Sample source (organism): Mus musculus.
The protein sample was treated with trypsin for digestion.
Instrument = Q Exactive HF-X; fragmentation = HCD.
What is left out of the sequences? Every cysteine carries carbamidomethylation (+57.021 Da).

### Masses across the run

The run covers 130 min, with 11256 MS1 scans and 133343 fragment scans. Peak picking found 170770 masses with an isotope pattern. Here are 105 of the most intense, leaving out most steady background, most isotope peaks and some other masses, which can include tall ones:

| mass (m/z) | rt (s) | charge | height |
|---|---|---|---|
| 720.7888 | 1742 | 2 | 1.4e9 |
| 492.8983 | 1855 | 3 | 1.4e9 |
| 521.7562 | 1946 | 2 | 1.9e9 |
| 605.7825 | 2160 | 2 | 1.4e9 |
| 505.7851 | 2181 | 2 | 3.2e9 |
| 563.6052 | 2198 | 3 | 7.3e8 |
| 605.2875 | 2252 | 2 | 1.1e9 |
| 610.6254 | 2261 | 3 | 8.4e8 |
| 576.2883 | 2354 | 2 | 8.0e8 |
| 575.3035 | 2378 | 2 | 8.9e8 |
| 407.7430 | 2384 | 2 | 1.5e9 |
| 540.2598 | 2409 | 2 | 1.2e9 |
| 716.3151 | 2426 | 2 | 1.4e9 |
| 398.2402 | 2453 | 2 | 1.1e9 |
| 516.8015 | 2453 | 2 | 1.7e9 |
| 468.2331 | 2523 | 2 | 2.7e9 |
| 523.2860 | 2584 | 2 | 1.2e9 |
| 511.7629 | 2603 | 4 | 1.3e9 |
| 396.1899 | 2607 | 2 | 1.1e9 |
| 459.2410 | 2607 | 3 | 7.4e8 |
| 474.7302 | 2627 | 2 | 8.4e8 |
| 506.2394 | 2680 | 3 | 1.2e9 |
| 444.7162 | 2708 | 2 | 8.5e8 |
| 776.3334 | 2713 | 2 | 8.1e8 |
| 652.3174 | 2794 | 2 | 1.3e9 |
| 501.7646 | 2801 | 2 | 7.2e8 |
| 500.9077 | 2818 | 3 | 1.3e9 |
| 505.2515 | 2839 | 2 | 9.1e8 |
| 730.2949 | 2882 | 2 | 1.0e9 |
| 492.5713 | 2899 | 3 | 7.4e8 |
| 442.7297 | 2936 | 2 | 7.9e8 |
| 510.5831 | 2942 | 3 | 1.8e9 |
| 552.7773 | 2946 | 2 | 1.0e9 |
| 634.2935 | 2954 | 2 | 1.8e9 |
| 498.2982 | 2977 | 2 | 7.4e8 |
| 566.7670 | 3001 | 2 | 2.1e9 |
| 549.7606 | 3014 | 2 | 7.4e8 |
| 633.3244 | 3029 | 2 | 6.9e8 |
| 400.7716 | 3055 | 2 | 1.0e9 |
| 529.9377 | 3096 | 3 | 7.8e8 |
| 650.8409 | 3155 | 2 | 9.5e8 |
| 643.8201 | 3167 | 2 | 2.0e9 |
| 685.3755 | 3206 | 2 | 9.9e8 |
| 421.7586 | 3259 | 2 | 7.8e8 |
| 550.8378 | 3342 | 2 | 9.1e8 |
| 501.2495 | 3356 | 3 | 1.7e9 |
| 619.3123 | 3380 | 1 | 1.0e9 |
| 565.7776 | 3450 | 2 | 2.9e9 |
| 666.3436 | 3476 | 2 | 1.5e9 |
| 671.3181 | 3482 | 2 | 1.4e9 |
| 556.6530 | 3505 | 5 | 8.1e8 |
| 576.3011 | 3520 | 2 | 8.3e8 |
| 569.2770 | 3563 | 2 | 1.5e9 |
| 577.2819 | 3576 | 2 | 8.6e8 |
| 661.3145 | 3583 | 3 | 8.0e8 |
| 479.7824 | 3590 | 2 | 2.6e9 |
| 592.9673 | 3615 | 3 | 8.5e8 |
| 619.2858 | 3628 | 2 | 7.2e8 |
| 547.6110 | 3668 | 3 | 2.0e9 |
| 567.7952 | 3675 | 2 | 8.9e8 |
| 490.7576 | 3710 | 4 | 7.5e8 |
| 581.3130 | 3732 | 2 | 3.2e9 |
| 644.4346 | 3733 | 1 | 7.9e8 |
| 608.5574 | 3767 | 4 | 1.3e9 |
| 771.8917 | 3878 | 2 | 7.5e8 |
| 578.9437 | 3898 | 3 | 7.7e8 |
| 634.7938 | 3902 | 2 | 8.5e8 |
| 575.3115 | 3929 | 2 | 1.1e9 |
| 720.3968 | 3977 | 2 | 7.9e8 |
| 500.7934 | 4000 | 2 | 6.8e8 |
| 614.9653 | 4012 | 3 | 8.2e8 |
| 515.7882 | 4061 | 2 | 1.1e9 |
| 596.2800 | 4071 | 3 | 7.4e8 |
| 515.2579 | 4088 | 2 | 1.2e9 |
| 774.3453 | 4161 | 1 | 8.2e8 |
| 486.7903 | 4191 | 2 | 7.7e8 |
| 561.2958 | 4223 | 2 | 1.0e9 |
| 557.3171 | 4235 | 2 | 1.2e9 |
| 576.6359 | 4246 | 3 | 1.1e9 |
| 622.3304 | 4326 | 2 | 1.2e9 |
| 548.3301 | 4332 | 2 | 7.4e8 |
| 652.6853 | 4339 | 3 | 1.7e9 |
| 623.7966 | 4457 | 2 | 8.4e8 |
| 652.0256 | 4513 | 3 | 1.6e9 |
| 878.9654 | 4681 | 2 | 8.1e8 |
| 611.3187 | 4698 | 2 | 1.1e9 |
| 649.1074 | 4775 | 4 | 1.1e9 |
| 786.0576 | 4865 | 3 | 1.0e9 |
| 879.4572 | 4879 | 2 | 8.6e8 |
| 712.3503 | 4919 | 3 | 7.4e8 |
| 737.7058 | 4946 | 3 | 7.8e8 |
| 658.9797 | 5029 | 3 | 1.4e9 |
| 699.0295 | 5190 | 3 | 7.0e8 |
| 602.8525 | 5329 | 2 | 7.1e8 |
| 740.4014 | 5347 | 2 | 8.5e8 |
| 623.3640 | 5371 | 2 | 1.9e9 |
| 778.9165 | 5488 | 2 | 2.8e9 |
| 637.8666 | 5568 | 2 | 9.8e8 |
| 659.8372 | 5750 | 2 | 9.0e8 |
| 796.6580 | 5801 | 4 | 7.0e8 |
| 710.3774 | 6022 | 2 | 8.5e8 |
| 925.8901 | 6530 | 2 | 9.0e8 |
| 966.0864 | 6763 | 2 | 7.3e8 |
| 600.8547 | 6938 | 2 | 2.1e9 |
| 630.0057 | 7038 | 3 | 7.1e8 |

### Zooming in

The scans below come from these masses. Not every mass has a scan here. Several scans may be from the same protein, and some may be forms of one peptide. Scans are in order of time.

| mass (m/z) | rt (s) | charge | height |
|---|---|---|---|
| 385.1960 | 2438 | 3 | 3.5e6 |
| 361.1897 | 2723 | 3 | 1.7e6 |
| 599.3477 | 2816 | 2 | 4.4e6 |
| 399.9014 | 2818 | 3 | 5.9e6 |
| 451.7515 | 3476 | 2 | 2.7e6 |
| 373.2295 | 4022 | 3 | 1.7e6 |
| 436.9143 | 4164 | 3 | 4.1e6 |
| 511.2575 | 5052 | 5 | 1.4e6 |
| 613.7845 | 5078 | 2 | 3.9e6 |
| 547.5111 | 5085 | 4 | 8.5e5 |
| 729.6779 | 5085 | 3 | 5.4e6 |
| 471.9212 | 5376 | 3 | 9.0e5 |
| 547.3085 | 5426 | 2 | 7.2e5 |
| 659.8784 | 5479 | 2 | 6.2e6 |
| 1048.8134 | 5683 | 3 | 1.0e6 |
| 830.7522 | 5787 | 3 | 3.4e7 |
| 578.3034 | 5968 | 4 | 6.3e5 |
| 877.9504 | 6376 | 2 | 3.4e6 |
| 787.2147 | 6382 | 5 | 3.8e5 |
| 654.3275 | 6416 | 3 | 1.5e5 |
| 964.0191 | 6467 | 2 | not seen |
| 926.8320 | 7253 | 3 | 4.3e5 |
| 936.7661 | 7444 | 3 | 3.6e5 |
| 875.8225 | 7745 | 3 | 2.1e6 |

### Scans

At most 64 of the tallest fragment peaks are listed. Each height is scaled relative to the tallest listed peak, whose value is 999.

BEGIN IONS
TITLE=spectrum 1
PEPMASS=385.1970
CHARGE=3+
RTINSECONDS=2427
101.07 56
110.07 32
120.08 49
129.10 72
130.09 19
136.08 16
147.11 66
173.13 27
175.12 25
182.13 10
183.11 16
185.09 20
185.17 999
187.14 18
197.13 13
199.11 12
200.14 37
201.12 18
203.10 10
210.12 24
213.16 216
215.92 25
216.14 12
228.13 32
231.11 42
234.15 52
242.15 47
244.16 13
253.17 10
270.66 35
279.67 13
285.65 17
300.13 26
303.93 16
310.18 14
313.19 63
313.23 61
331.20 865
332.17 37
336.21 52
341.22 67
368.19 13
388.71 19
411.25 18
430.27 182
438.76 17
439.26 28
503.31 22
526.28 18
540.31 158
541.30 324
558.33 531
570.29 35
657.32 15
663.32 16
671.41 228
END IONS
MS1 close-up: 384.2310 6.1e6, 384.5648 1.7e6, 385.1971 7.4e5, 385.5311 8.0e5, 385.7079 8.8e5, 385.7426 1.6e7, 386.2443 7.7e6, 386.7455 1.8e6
Matched peaks: 175.12 is y1 | 411.25 is y3 | 526.28 is y4 | 663.32 is y5 | 332.17 is y5++ | 388.71 is y6++ | 110.07 is imm H | 120.08 is imm F
Sequence: EFTLHDHVR [0.80] or none of these [0.20]
From: Galactoside alpha-(1,2)-fucosyltransferase 2 (Fut2, Q9JL27) (or a close relative), if the peptide is right
Probably co-isolated: VIQVPSK/2 at m/z 385.74, with 147.11 is y1 | 213.16 is b2 | 234.15 is y2 | 331.20 is y3 | 341.22 is b3 | 430.27 is y4 | 558.33 is y5 | 671.41 is y6

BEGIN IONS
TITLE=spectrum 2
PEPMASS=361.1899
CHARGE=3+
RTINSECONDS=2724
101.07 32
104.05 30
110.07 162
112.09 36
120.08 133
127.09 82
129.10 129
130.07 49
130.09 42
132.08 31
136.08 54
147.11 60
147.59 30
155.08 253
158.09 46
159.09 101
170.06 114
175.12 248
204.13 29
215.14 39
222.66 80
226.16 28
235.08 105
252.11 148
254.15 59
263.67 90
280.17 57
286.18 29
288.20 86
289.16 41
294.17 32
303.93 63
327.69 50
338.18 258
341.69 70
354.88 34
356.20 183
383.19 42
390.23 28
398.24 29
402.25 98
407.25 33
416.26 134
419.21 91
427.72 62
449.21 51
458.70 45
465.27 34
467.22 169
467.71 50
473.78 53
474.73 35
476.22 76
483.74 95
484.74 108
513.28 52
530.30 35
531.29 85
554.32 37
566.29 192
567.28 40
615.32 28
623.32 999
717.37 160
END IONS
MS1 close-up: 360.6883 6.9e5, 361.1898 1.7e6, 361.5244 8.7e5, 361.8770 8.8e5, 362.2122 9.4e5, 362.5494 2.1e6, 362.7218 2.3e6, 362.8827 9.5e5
Matched peaks: 175.12 is y1 | 288.20 is y2 | 416.26 is y4 | 531.29 is y5 | 717.37 is y6 | 427.72 is y7++ | 484.74 is y8++ | 158.09 is y1-NH3 | 513.28 is y5-H2O | 476.22 is y8-NH3++ | 110.07 is imm H | 112.09 is imm R-NH3 | 159.09 is imm W
Sequence: INHWDGAIR [0.99]
From: Tubulin-specific chaperone D (Tbcd, Q8BYA0)
Probably co-isolated: HRLFQLNR/3 at m/z 361.88, with 289.16 is y2 | 294.17 is b2 | 402.25 is y3 | 407.25 is b3 | 530.30 is y4 | 554.32 is b4

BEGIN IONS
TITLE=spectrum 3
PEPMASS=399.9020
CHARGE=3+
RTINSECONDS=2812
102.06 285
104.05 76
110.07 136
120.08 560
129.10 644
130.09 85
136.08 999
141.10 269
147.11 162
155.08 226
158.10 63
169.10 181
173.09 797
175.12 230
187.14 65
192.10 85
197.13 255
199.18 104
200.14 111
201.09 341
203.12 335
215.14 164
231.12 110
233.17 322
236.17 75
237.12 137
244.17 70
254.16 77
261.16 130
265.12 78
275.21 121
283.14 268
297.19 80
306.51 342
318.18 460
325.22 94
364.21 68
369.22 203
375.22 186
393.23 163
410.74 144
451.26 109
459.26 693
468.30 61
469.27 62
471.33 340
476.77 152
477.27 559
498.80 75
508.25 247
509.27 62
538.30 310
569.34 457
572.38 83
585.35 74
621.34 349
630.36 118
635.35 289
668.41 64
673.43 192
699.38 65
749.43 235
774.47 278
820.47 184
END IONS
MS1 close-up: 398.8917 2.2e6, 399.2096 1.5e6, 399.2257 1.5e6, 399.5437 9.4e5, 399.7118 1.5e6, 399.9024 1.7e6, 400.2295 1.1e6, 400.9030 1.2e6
Matched peaks: 147.11 is y1 | 275.21 is y2 | 471.33 is y4 | 236.17 is y4++ | 572.38 is y5 | 673.43 is y6 | 774.47 is y7 | 469.27 is y8++ | 261.16 is b2 | 129.10 is y1-H2O | 130.09 is y1-NH3 | 233.17 is a2 | 325.22 is PVK internal | 120.08 is imm F | 136.08 is imm Y
Sequence: IFYTTTPVKK [0.99]
From: Endoribonuclease LACTB2 (Lactb2, Q99KR3)

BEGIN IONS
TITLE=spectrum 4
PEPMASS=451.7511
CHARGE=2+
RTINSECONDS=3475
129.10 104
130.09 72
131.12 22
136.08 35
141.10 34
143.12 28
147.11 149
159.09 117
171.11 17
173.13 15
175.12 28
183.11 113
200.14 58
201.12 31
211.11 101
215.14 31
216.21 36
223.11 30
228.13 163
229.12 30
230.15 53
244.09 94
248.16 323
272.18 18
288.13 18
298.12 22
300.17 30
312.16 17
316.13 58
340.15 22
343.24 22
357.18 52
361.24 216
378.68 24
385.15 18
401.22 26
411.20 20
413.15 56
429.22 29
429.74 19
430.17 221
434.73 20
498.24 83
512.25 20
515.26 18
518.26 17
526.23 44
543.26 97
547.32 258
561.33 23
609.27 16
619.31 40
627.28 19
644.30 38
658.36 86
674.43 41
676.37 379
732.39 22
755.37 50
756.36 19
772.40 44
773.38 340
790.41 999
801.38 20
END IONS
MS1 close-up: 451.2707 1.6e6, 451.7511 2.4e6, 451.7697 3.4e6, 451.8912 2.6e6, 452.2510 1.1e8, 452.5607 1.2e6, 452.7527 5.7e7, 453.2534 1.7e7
Matched peaks: 175.12 is y1 | 518.26 is y4 | 619.31 is y5 | 732.39 is y6 | 171.11 is b2 | 143.12 is a2
Sequence: GLLTVEDR [0.90]
From: Interferon-induced helicase C domain-containing protein 1 (Ifih1, Q8R5F7)

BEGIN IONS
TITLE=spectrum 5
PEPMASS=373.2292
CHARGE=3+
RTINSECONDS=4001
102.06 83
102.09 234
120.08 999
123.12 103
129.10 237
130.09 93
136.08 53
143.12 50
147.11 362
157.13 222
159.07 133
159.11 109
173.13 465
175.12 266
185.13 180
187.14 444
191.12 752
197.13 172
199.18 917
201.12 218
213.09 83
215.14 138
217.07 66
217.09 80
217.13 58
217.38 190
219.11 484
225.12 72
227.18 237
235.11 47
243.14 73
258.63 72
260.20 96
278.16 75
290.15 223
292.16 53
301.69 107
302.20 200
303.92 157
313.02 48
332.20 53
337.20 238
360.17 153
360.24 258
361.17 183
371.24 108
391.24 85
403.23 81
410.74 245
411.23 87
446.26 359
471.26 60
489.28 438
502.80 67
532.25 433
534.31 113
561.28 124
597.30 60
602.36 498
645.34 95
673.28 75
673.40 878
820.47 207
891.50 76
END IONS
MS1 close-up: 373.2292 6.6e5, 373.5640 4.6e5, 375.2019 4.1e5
Matched peaks: 175.12 is y1 | 360.24 is y3 | 489.28 is y4 | 602.36 is y5 | 301.69 is y5++ | 673.40 is y6 | 337.20 is y6++ | 820.47 is y7 | 410.74 is y7++ | 891.50 is y8 | 446.26 is y8++ | 502.80 is y9++ | 227.18 is b2 | 471.26 is y4-H2O | 199.18 is a2 | 157.13 is IA-CO internal | 185.13 is IA internal | 191.12 is AF-CO internal | 215.14 is LE-CO internal | 219.11 is AF internal | 225.12 is LE-H2O internal | 243.14 is LE internal | 290.15 is AFA internal | 403.23 is IAFA internal | 102.06 is imm E | 120.08 is imm F
Sequence: IIAFALEGKR [0.99]
From: Trans-Golgi network integral membrane protein 1 (Tgoln1, Q62313) (or a close relative)

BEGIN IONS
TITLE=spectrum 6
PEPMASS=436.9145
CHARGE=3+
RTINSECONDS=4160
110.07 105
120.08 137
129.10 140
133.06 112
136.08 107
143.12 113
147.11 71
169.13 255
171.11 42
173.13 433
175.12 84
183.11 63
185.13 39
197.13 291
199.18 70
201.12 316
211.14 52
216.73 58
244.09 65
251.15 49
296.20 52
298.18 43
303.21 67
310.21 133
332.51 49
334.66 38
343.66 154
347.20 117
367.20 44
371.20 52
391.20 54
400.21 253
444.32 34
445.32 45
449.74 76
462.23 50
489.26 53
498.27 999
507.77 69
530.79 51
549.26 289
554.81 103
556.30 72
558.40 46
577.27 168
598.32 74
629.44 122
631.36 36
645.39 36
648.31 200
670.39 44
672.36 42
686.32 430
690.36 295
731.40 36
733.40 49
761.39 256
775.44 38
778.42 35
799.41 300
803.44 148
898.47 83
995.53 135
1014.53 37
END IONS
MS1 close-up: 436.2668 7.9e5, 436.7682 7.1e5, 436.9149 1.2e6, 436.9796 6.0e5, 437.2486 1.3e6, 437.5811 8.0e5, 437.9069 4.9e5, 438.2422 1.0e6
Matched peaks: 175.12 is y1 | 347.20 is y3 | 462.23 is y4 | 549.26 is y5 | 686.32 is y6 | 343.66 is y6++ | 799.41 is y7 | 400.21 is y7++ | 898.47 is y8 | 449.74 is y8++ | 995.53 is y9 | 498.27 is y9++ | 332.51 is y9+++ | 554.81 is y10++ | 201.12 is b2 | 334.66 is y6-H2O++ | 391.20 is y7-H2O++ | 489.26 is y9-H2O++ | 183.11 is b2-H2O | 296.20 is b3-H2O | 173.13 is a2 | 169.13 is PV-CO internal | 197.13 is PV internal | 211.14 is LP internal | 251.15 is LH internal | 298.18 is SLP internal | 310.21 is LPV internal | 110.07 is imm H
Sequence: ISLPVLHSDTAR [0.99]
From: Galactoside alpha-(1,2)-fucosyltransferase 2 (Fut2, Q9JL27)

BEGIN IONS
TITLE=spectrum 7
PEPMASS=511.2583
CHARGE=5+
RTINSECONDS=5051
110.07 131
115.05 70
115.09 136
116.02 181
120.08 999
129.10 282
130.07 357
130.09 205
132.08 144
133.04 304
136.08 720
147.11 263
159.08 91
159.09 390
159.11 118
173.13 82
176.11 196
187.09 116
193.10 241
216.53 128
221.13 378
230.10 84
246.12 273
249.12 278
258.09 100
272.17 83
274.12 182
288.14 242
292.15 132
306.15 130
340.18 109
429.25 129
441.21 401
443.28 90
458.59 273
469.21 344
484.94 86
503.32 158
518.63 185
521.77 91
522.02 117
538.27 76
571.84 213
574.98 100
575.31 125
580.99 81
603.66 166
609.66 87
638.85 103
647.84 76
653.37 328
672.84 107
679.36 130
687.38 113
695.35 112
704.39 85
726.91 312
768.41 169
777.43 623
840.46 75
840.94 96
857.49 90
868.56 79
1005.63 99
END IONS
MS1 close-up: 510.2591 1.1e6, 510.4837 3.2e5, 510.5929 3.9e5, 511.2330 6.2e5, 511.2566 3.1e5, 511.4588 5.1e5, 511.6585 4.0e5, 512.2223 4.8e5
Matched peaks: 147.11 is y1 | 868.56 is y7 | 1005.63 is y8 | 503.32 is y8++ | 571.84 is y9++ | 653.37 is y10++ | 726.91 is y11++ | 484.94 is y11+++ | 777.43 is y12++ | 518.63 is y12+++ | 609.66 is y14+++ | 695.35 is y16+++ | 249.12 is b2 | 306.15 is b3 | 469.21 is b4 | 129.10 is y1-H2O | 130.09 is y1-NH3 | 288.14 is b3-H2O | 221.13 is a2 | 441.21 is a4 | 159.08 is TG internal | 230.10 is PC-CO internal | 246.12 is SW-CO internal | 258.09 is PC internal | 274.12 is SW internal | 110.07 is imm H | 120.08 is imm F | 133.04 is imm C(cam) | 136.08 is imm Y | 159.09 is imm W
Sequence: FTGYPCSWTFYHHLRPEILK [0.99]
From: Galactoside alpha-(1,2)-fucosyltransferase 2 (Fut2, Q9JL27) (or a close relative)

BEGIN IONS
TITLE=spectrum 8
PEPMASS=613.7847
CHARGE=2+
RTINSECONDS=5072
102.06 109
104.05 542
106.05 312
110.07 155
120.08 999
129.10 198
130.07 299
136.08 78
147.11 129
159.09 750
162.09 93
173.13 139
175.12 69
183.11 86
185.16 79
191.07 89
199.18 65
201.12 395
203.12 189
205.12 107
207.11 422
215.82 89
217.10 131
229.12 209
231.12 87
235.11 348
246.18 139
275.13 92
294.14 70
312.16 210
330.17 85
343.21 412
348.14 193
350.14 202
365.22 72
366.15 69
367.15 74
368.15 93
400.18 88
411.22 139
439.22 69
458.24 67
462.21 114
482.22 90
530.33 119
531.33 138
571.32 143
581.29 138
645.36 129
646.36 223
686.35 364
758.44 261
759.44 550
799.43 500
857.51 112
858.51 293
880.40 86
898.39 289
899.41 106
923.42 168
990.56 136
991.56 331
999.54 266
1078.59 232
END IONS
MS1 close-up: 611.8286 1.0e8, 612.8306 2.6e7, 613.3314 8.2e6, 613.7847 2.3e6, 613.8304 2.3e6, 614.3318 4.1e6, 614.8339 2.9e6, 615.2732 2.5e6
Matched peaks: 191.07 is y2 | 275.13 is b2 | 923.42 is b7 | 462.21 is b7++ | 110.07 is imm H | 120.08 is imm F | 159.09 is imm W
Sequence: HHLFSWDIDG [0.90]
From: Small G protein signaling modulator 3 (Sgsm3, Q8VCZ6)
Probably co-isolated: EVTVLDLDPAR/2 at m/z 614.33, with 175.12 is y1 | 229.12 is b2 | 330.17 is b3 | 343.21 is y3 | 458.24 is y4 | 571.32 is y5 | 686.35 is y6 | 799.43 is y7 | 999.54 is y9

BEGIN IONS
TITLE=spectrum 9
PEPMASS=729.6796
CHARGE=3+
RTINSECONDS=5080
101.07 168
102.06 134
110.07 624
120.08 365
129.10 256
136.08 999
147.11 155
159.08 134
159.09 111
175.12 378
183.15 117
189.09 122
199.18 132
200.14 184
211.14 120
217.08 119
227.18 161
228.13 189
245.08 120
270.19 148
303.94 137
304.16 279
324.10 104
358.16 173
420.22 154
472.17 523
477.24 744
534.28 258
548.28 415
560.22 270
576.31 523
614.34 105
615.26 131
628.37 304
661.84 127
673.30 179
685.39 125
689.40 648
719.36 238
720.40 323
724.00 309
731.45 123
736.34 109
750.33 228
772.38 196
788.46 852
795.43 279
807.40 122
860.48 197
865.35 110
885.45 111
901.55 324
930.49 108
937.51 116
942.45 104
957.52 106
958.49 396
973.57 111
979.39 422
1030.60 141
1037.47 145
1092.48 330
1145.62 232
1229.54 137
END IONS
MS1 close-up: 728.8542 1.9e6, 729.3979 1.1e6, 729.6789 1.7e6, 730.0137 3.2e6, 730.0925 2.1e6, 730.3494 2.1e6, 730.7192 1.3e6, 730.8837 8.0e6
Matched peaks: 175.12 is y1 | 304.16 is y2 | 750.33 is y5 | 865.35 is y6 | 979.39 is y7 | 1092.48 is y8 | 1229.54 is y9 | 270.19 is b2 | 795.43 is b6 | 958.49 is b7 | 548.28 is b8++ | 661.84 is b10++ | 719.36 is b11++ | 930.49 is a7 | 724.00 is p-NH3+++ | 101.07 is imm Q | 102.06 is imm E | 110.07 is imm H | 136.08 is imm Y | 159.09 is imm W
Sequence: RIPWQNYHLNDWMEER [0.99]
From: Galactoside alpha-(1,2)-fucosyltransferase 2 (Fut2, Q9JL27) (or a close relative)

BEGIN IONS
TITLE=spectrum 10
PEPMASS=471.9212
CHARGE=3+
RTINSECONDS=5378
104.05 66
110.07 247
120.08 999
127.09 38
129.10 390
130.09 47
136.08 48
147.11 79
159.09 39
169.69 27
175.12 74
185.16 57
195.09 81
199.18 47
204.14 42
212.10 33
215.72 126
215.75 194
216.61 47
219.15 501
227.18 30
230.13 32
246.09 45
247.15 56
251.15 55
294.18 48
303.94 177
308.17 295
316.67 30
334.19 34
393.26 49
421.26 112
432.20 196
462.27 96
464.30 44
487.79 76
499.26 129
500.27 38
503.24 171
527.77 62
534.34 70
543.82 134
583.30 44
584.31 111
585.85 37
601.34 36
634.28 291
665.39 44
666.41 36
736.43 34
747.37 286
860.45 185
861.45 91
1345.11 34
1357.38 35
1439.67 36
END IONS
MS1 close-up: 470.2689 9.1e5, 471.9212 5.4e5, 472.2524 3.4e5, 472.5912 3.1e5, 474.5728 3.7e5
Matched peaks: 175.12 is y1 | 432.20 is y3 | 216.61 is y3++ | 503.24 is y4 | 634.28 is y5 | 747.37 is y6 | 860.45 is y7 | 499.26 is y8++ | 527.77 is y9++ | 584.31 is y10++ | 247.15 is b2 | 219.15 is a2 | 195.09 is GH internal | 199.18 is LL-CO internal | 227.18 is LL internal | 251.15 is HL internal | 308.17 is LGH internal | 421.26 is LGHL internal | 104.05 is imm M | 110.07 is imm H | 120.08 is imm F
Sequence: FVLGHLLMAPCR [0.99]
From: Active breakpoint cluster region-related protein (Abr, A0A571BG95)

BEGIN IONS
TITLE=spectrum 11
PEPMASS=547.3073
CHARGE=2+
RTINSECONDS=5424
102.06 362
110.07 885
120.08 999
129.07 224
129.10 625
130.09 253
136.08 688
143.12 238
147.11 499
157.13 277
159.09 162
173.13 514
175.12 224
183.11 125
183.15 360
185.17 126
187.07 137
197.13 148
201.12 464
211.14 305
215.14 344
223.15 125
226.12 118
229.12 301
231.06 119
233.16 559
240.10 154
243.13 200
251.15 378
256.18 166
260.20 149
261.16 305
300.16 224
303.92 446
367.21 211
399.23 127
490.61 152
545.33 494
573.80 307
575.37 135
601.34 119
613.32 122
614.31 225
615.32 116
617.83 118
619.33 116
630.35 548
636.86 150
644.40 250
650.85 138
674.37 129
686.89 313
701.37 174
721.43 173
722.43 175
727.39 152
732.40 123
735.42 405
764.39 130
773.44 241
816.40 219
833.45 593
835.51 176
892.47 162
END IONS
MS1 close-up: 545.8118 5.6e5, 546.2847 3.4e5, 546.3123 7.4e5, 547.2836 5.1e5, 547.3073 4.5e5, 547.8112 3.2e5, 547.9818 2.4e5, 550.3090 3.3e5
Matched peaks: 147.11 is y1 | 619.33 is y5 | 732.40 is y6 | 261.16 is b2 | 833.45 is b7 | 129.10 is y1-H2O | 130.09 is y1-NH3 | 233.16 is a2 | 120.08 is imm F
Sequence: FLTLNIMNK [0.99]
From: Prolyl endopeptidase-like (Prepl, Q8C167)

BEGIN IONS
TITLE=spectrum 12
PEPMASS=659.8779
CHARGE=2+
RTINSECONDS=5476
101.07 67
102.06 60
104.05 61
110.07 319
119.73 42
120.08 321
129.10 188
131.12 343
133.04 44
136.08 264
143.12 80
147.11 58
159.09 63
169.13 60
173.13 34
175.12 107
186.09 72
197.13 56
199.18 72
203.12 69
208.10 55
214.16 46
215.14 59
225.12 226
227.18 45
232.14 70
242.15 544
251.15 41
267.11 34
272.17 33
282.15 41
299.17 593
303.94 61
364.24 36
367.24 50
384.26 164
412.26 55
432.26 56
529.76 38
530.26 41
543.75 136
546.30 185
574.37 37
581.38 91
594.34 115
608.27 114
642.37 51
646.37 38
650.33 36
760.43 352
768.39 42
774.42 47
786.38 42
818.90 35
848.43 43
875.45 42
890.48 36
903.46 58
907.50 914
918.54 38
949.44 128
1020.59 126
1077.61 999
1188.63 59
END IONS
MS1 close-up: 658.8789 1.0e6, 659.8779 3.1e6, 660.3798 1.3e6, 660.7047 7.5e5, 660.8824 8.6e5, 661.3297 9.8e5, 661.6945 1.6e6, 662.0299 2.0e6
Matched peaks: 175.12 is y1 | 232.14 is y2 | 432.26 is y4 | 546.30 is y5 | 760.43 is y7 | 907.50 is y8 | 1020.59 is y9 | 1077.61 is y10 | 242.15 is b2 | 299.17 is b3 | 412.26 is b4 | 890.48 is y8-NH3 | 1188.63 is y11-NH3 | 225.12 is b2-NH3 | 282.15 is b3-NH3 | 214.16 is a2 | 384.26 is a4 | 186.09 is QG internal | 197.13 is TI-H2O internal | 215.14 is TI internal | 101.07 is imm Q | 120.08 is imm F
Sequence: LQGIFTINSIGR [0.99]
From: Galactoside alpha-(1,2)-fucosyltransferase 2 (Fut2, Q9JL27)

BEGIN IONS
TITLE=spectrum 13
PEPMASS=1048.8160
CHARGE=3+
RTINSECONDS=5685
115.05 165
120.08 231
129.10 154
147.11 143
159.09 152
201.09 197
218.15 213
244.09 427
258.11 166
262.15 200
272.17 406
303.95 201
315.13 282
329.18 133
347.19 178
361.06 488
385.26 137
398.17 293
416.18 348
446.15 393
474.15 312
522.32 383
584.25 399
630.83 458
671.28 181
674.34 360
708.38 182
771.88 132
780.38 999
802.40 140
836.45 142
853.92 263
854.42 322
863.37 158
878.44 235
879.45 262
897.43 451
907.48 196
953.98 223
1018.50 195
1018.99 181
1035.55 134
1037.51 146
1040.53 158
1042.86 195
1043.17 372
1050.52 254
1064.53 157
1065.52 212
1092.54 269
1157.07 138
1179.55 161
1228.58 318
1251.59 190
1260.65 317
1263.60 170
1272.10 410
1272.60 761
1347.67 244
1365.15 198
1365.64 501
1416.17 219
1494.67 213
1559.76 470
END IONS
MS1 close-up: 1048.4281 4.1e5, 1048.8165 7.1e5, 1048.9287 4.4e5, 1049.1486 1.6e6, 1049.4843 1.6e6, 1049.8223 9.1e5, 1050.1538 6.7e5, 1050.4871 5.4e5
Matched peaks: 272.17 is y2 | 385.26 is y3 | 522.32 is y4 | 708.38 is y6 | 836.45 is y7 | 907.48 is y8 | 1035.55 is y9 | 1260.65 is y12 | 630.83 is y12++ | 1347.67 is y13 | 674.34 is y13++ | 1559.76 is y15 | 780.38 is y15++ | 853.92 is y16++ | 897.43 is y17++ | 953.98 is y18++ | 1018.50 is y19++ | 1228.58 is y23++ | 1272.10 is y24++ | 1365.15 is y25++ | 115.05 is b2 | 244.09 is b3 | 315.13 is b4 | 416.18 is b5 | 771.88 is y15-NH3++ | 1263.60 is y24-NH3++ | 398.17 is b5-H2O | 584.25 is b6-H2O | 671.28 is b7-H2O | 201.09 is EA internal | 258.11 is GEA internal | 120.08 is imm F | 159.09 is imm W | 854.42 is y16++ M+1 | 1272.60 is y24++ M+1
Sequence: GGEATWSGSEFEISFPDSPGAQAQADHLPR [0.99]
From: Golgi reassembly-stacking protein 1 (Gorasp1, Q91X51)

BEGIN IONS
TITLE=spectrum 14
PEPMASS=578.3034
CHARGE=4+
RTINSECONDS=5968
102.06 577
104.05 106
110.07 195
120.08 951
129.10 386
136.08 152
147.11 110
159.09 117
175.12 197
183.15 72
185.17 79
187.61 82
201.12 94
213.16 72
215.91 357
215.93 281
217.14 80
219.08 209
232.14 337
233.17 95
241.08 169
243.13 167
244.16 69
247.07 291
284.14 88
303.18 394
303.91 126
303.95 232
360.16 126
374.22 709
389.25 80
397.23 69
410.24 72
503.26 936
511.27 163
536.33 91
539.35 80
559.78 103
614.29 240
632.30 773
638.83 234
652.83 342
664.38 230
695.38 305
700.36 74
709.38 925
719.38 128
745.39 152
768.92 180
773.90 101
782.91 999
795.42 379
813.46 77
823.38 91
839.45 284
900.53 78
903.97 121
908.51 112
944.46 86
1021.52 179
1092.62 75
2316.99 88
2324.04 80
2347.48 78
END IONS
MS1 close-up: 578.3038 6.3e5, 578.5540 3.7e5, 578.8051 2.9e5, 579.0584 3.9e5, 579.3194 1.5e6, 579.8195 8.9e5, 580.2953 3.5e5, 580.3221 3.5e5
Matched peaks: 175.12 is y1 | 232.14 is y2 | 303.18 is y3 | 374.22 is y4 | 187.61 is y4++ | 503.26 is y5 | 632.30 is y6 | 745.39 is y7 | 539.35 is b5 | 1021.52 is b10 | 511.27 is b10++ | 652.83 is b12++ | 709.38 is b13++ | 782.91 is b14++ | 839.45 is b15++ | 903.97 is b16++ | 614.29 is y6-H2O | 700.36 is b13-H2O++ | 773.90 is b14-H2O++ | 201.12 is SL internal | 243.13 is IE internal | 284.14 is PW internal | 397.23 is PWL internal | 102.06 is imm E | 110.07 is imm H | 120.08 is imm F | 159.09 is imm W
Sequence: KPSLLGGACHPWLFIEEAAGR selected as M+1 [0.99]
From: Small G protein signaling modulator 3 (Sgsm3, Q8VCZ6)

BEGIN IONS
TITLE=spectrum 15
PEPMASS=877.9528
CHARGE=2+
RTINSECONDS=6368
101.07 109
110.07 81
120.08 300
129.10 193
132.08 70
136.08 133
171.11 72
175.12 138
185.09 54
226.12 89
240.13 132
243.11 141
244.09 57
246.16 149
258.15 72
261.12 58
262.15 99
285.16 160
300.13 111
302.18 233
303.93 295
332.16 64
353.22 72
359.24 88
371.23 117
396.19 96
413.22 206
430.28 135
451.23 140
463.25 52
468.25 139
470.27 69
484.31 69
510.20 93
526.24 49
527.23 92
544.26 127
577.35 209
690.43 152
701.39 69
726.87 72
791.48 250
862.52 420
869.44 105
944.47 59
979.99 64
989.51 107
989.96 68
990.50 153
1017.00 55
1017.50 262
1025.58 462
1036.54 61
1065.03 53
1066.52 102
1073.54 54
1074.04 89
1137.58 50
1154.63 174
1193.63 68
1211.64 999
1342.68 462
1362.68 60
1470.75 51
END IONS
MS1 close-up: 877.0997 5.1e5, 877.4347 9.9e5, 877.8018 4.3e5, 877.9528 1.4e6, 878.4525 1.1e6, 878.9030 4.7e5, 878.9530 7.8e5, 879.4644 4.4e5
Matched peaks: 175.12 is y1 | 246.16 is y2 | 359.24 is y3 | 430.28 is y4 | 577.35 is y5 | 690.43 is y6 | 791.48 is y7 | 862.52 is y8 | 1025.58 is y9 | 1154.63 is y10 | 1211.64 is y11 | 1342.68 is y12 | 1470.75 is y13 | 171.11 is b2 | 285.16 is b3 | 413.22 is b4 | 544.26 is b5 | 1193.63 is y11-H2O | 726.87 is y13-H2O++ | 396.19 is b4-NH3 | 526.24 is b5-H2O | 527.23 is b5-NH3 | 869.44 is p-NH3++ | 243.11 is NQ internal | 300.13 is GNQ internal | 101.07 is imm Q | 120.08 is imm F | 136.08 is imm Y
Sequence: LGNQMGEYATLFALAR [0.99]
From: Galactoside alpha-(1,2)-fucosyltransferase 2 (Fut2, Q9JL27) (or a close relative)

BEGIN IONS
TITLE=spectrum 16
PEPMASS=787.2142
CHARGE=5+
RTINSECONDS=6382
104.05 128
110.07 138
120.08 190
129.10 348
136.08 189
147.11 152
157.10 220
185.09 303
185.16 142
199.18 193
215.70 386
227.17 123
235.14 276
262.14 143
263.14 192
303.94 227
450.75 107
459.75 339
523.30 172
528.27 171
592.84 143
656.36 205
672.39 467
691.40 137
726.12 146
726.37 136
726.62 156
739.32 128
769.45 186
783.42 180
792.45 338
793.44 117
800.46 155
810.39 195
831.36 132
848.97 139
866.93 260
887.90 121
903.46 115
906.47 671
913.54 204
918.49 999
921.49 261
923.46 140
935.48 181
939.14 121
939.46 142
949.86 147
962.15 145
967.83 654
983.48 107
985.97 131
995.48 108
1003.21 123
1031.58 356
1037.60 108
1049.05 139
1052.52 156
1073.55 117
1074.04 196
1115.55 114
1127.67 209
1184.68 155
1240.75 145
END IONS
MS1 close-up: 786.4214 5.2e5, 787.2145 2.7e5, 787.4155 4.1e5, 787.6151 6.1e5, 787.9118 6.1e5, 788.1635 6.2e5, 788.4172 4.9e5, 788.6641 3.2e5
Matched peaks: 147.11 is y1 | 262.14 is y2 | 672.39 is y6 | 800.46 is y7 | 913.54 is y8 | 1127.67 is y10 | 1240.75 is y11 | 906.47 is y24+++ | 935.48 is y25+++ | 967.83 is y26+++ | 263.14 is b2 | 918.49 is b8 | 459.75 is b8++ | 1031.58 is b9 | 129.10 is y1-H2O | 783.42 is y7-NH3 | 450.75 is b8-H2O++ | 235.14 is a2 | 157.10 is PS-CO internal | 185.09 is PS internal | 199.18 is LL-CO internal | 227.17 is LL internal | 528.27 is PTLTD internal | 110.07 is imm H | 136.08 is imm Y
Sequence: YVKPTLTDLPSPSSETAHDECLHLLTLLQPTLVDK [0.90]
From: Interferon-induced helicase C domain-containing protein 1 (Ifih1, Q8R5F7)

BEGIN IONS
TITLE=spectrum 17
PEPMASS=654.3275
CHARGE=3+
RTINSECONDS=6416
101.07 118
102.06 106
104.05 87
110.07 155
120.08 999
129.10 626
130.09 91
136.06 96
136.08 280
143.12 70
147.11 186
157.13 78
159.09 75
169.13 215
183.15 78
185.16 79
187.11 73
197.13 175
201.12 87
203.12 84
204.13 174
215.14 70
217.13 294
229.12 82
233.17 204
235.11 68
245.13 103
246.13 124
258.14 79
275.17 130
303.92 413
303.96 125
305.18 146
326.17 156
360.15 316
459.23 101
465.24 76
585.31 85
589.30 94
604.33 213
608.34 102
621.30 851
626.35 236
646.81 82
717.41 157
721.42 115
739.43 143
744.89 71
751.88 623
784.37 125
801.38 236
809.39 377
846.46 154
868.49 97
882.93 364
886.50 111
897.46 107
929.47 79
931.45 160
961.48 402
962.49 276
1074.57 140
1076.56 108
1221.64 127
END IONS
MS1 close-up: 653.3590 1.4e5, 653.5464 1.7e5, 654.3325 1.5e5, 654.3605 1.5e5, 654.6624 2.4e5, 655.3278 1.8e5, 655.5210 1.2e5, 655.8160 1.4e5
Matched peaks: 147.11 is y1 | 204.13 is y2 | 275.17 is y3 | 585.31 is y5 | 801.38 is y7 | 929.47 is y8 | 465.24 is y8++ | 1076.56 is y9 | 589.30 is y10++ | 646.81 is y11++ | 751.88 is y13++ | 809.39 is y14++ | 882.93 is y15++ | 931.45 is y16++ | 621.30 is y16+++ | 197.13 is b2 | 459.23 is b4 | 129.10 is y1-H2O | 130.09 is y1-NH3 | 187.11 is y2-NH3 | 258.14 is y3-NH3 | 169.13 is a2 | 201.12 is LD-CO internal | 217.13 is PF-CO internal | 229.12 is LD internal | 235.11 is YA internal | 245.13 is PF internal | 326.17 is DPL internal | 360.15 is PFD internal | 102.06 is imm E | 120.08 is imm F | 136.08 is imm Y
Sequence: VPFDPLDTFKSEFYAGK [0.99]
From: Serine protease inhibitor A3N (Serpina3n, Q91WP6)
Probably co-isolated: EKAPSIIFIDELDAIGTK/3 at m/z 654.03, with 305.18 is y3 | 604.33 is y6 | 626.35 is b6 | 739.43 is b7 | 846.46 is y8 | 886.50 is b8 | 961.48 is y9 | 1074.57 is y10 | 1221.64 is y11

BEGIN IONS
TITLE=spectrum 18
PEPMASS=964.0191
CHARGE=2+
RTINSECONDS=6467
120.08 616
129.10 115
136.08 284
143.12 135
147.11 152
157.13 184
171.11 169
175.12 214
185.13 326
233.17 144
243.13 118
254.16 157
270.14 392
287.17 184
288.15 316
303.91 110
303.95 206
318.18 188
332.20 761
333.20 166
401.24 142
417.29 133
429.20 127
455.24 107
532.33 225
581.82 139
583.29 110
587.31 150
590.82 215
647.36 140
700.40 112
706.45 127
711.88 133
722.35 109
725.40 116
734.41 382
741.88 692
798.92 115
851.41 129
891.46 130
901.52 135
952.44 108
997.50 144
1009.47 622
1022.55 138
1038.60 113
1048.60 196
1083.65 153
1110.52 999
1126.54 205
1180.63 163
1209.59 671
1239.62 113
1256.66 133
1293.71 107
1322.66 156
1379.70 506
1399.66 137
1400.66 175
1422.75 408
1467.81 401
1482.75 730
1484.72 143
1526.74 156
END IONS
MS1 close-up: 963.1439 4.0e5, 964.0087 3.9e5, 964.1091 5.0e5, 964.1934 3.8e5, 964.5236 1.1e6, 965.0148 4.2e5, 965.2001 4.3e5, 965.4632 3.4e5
Matched peaks: 175.12 is y1 | 532.33 is y4 | 901.52 is y8 | 1256.66 is y11 | 1482.75 is y13 | 741.88 is y13++ | 185.13 is b2 | 332.20 is b3 | 1239.62 is y11-NH3 | 157.13 is a2 | 120.08 is imm F
Sequence: LAFIPESMHNALAPIFR [0.99]
From: Galactoside alpha-(1,2)-fucosyltransferase 2 (Fut2, Q9JL27)

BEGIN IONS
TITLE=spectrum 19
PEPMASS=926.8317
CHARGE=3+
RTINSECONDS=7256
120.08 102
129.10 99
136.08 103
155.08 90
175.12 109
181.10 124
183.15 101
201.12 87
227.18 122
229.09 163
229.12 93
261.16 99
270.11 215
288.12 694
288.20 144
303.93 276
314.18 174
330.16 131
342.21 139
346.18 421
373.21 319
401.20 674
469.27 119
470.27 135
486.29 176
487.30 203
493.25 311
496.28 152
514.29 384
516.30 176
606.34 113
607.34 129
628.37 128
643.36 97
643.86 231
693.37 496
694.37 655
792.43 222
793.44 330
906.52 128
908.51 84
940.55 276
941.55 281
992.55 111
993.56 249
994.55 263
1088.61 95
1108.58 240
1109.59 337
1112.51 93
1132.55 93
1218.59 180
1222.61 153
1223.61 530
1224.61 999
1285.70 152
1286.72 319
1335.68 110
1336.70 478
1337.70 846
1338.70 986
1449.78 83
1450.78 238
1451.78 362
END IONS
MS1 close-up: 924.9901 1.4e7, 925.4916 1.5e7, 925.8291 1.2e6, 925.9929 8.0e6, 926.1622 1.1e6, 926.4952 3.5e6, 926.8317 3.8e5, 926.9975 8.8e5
Matched peaks: no ion series assigned
Sequence: unknown

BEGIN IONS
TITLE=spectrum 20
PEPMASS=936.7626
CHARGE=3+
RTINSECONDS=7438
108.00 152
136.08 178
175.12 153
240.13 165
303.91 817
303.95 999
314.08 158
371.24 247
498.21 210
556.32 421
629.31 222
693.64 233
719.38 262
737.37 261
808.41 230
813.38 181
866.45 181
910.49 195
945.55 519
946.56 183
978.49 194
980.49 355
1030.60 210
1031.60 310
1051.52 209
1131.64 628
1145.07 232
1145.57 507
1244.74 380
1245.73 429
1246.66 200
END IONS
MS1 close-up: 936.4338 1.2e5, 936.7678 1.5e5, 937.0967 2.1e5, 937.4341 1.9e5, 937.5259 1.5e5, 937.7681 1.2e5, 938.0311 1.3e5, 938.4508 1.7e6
Matched peaks: no ion series assigned
Sequence: no reliable match

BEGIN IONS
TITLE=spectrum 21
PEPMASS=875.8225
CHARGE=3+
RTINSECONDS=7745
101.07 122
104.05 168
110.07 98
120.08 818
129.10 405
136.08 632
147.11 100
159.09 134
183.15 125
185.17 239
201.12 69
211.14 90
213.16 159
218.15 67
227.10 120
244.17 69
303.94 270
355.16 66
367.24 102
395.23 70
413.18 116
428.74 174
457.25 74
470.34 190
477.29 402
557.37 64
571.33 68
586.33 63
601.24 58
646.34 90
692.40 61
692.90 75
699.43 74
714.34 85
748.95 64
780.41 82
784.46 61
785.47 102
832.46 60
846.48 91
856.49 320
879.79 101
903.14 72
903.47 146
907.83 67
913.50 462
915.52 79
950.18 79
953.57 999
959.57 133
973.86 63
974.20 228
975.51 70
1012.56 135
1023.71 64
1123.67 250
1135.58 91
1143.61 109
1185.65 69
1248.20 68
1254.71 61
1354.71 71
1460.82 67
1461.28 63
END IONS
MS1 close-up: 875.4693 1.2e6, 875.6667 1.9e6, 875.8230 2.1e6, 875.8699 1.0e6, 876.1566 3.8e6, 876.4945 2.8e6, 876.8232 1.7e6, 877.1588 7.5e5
Matched peaks: 147.11 is y1 | 470.34 is y4 | 557.37 is y5 | 785.47 is y7 | 953.57 is y9 | 477.29 is y9++ | 1123.67 is y11 | 1254.71 is y12 | 699.43 is b7 | 846.48 is b8 | 959.57 is b9 | 1185.65 is b11 | 780.41 is b14++ | 129.10 is y1-H2O | 1248.20 is y23-NH3++ | 1354.71 is b12-NH3 | 413.18 is PEW internal | 571.33 is PAAAFL internal | 104.05 is imm M | 120.08 is imm F | 159.09 is imm W
Sequence: IFKPAAAFLPEWMGIPADLSPLLK [0.99]
From: Galactoside alpha-(1,2)-fucosyltransferase 2 (Fut2, Q9JL27)

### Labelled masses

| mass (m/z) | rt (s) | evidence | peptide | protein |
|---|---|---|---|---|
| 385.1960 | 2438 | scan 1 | EFTLHDHVR (uncertain) | Fut2 (or a close relative), if the peptide is right |
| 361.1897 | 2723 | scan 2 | INHWDGAIR | Tbcd |
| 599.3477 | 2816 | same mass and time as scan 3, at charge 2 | IFYTTTPVKK | Lactb2 |
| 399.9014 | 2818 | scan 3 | IFYTTTPVKK | Lactb2 |
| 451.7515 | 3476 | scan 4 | GLLTVEDR | Ifih1 |
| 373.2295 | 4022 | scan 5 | IIAFALEGKR | Tgoln1 (or a close relative) |
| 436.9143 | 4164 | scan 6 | ISLPVLHSDTAR | Fut2 |
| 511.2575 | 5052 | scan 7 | FTGYPCSWTFYHHLRPEILK | Fut2 (or a close relative) |
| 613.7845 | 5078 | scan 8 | HHLFSWDIDG | Sgsm3 |
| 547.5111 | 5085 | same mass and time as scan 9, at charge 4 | RIPWQNYHLNDWMEER | Fut2 (or a close relative) |
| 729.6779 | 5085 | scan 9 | RIPWQNYHLNDWMEER | Fut2 (or a close relative) |
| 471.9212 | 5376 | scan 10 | FVLGHLLMAPCR | Abr |
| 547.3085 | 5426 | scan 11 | FLTLNIMNK | Prepl |
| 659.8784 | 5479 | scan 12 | LQGIFTINSIGR | Fut2 |
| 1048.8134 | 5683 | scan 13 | GGEATWSGSEFEISFPDSPGAQAQADHLPR | Gorasp1 |
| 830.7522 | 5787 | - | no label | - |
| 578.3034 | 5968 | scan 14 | KPSLLGGACHPWLFIEEAAGR selected as M+1 | Sgsm3 |
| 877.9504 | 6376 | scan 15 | LGNQMGEYATLFALAR | Fut2 (or a close relative) |
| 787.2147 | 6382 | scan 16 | YVKPTLTDLPSPSSETAHDECLHLLTLLQPTLVDK | Ifih1 |
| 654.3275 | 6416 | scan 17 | VPFDPLDTFKSEFYAGK | Serpina3n |
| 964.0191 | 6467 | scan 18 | LAFIPESMHNALAPIFR | Fut2 |
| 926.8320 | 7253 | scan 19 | no label | - |
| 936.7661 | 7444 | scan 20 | no label | - |
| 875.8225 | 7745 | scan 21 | IFKPAAAFLPEWMGIPADLSPLLK | Fut2 |

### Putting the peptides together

- Scans 4 and 16: 2 peptides of Interferon-induced helicase C domain-containing protein 1 (Ifih1, Q8R5F7). These scans cover residues 94-128 and 142-149 of its 1025 residues.
- Scans 6, 7, 9, 12, 15, 18 and 21: 7 peptides of Galactoside alpha-(1,2)-fucosyltransferase 2 (Fut2, Q9JL27). These scans cover residues 64-91, 96-140, 151-170 and 323-346 of its 347 residues. 3 of the peptides could also come from a close relative. Scan 1 may belong here too.
- Scans 8 and 14: 2 peptides of Small G protein signaling modulator 3 (Sgsm3, Q8VCZ6). These scans cover residues 578-598 and 741-750 of its 750 residues.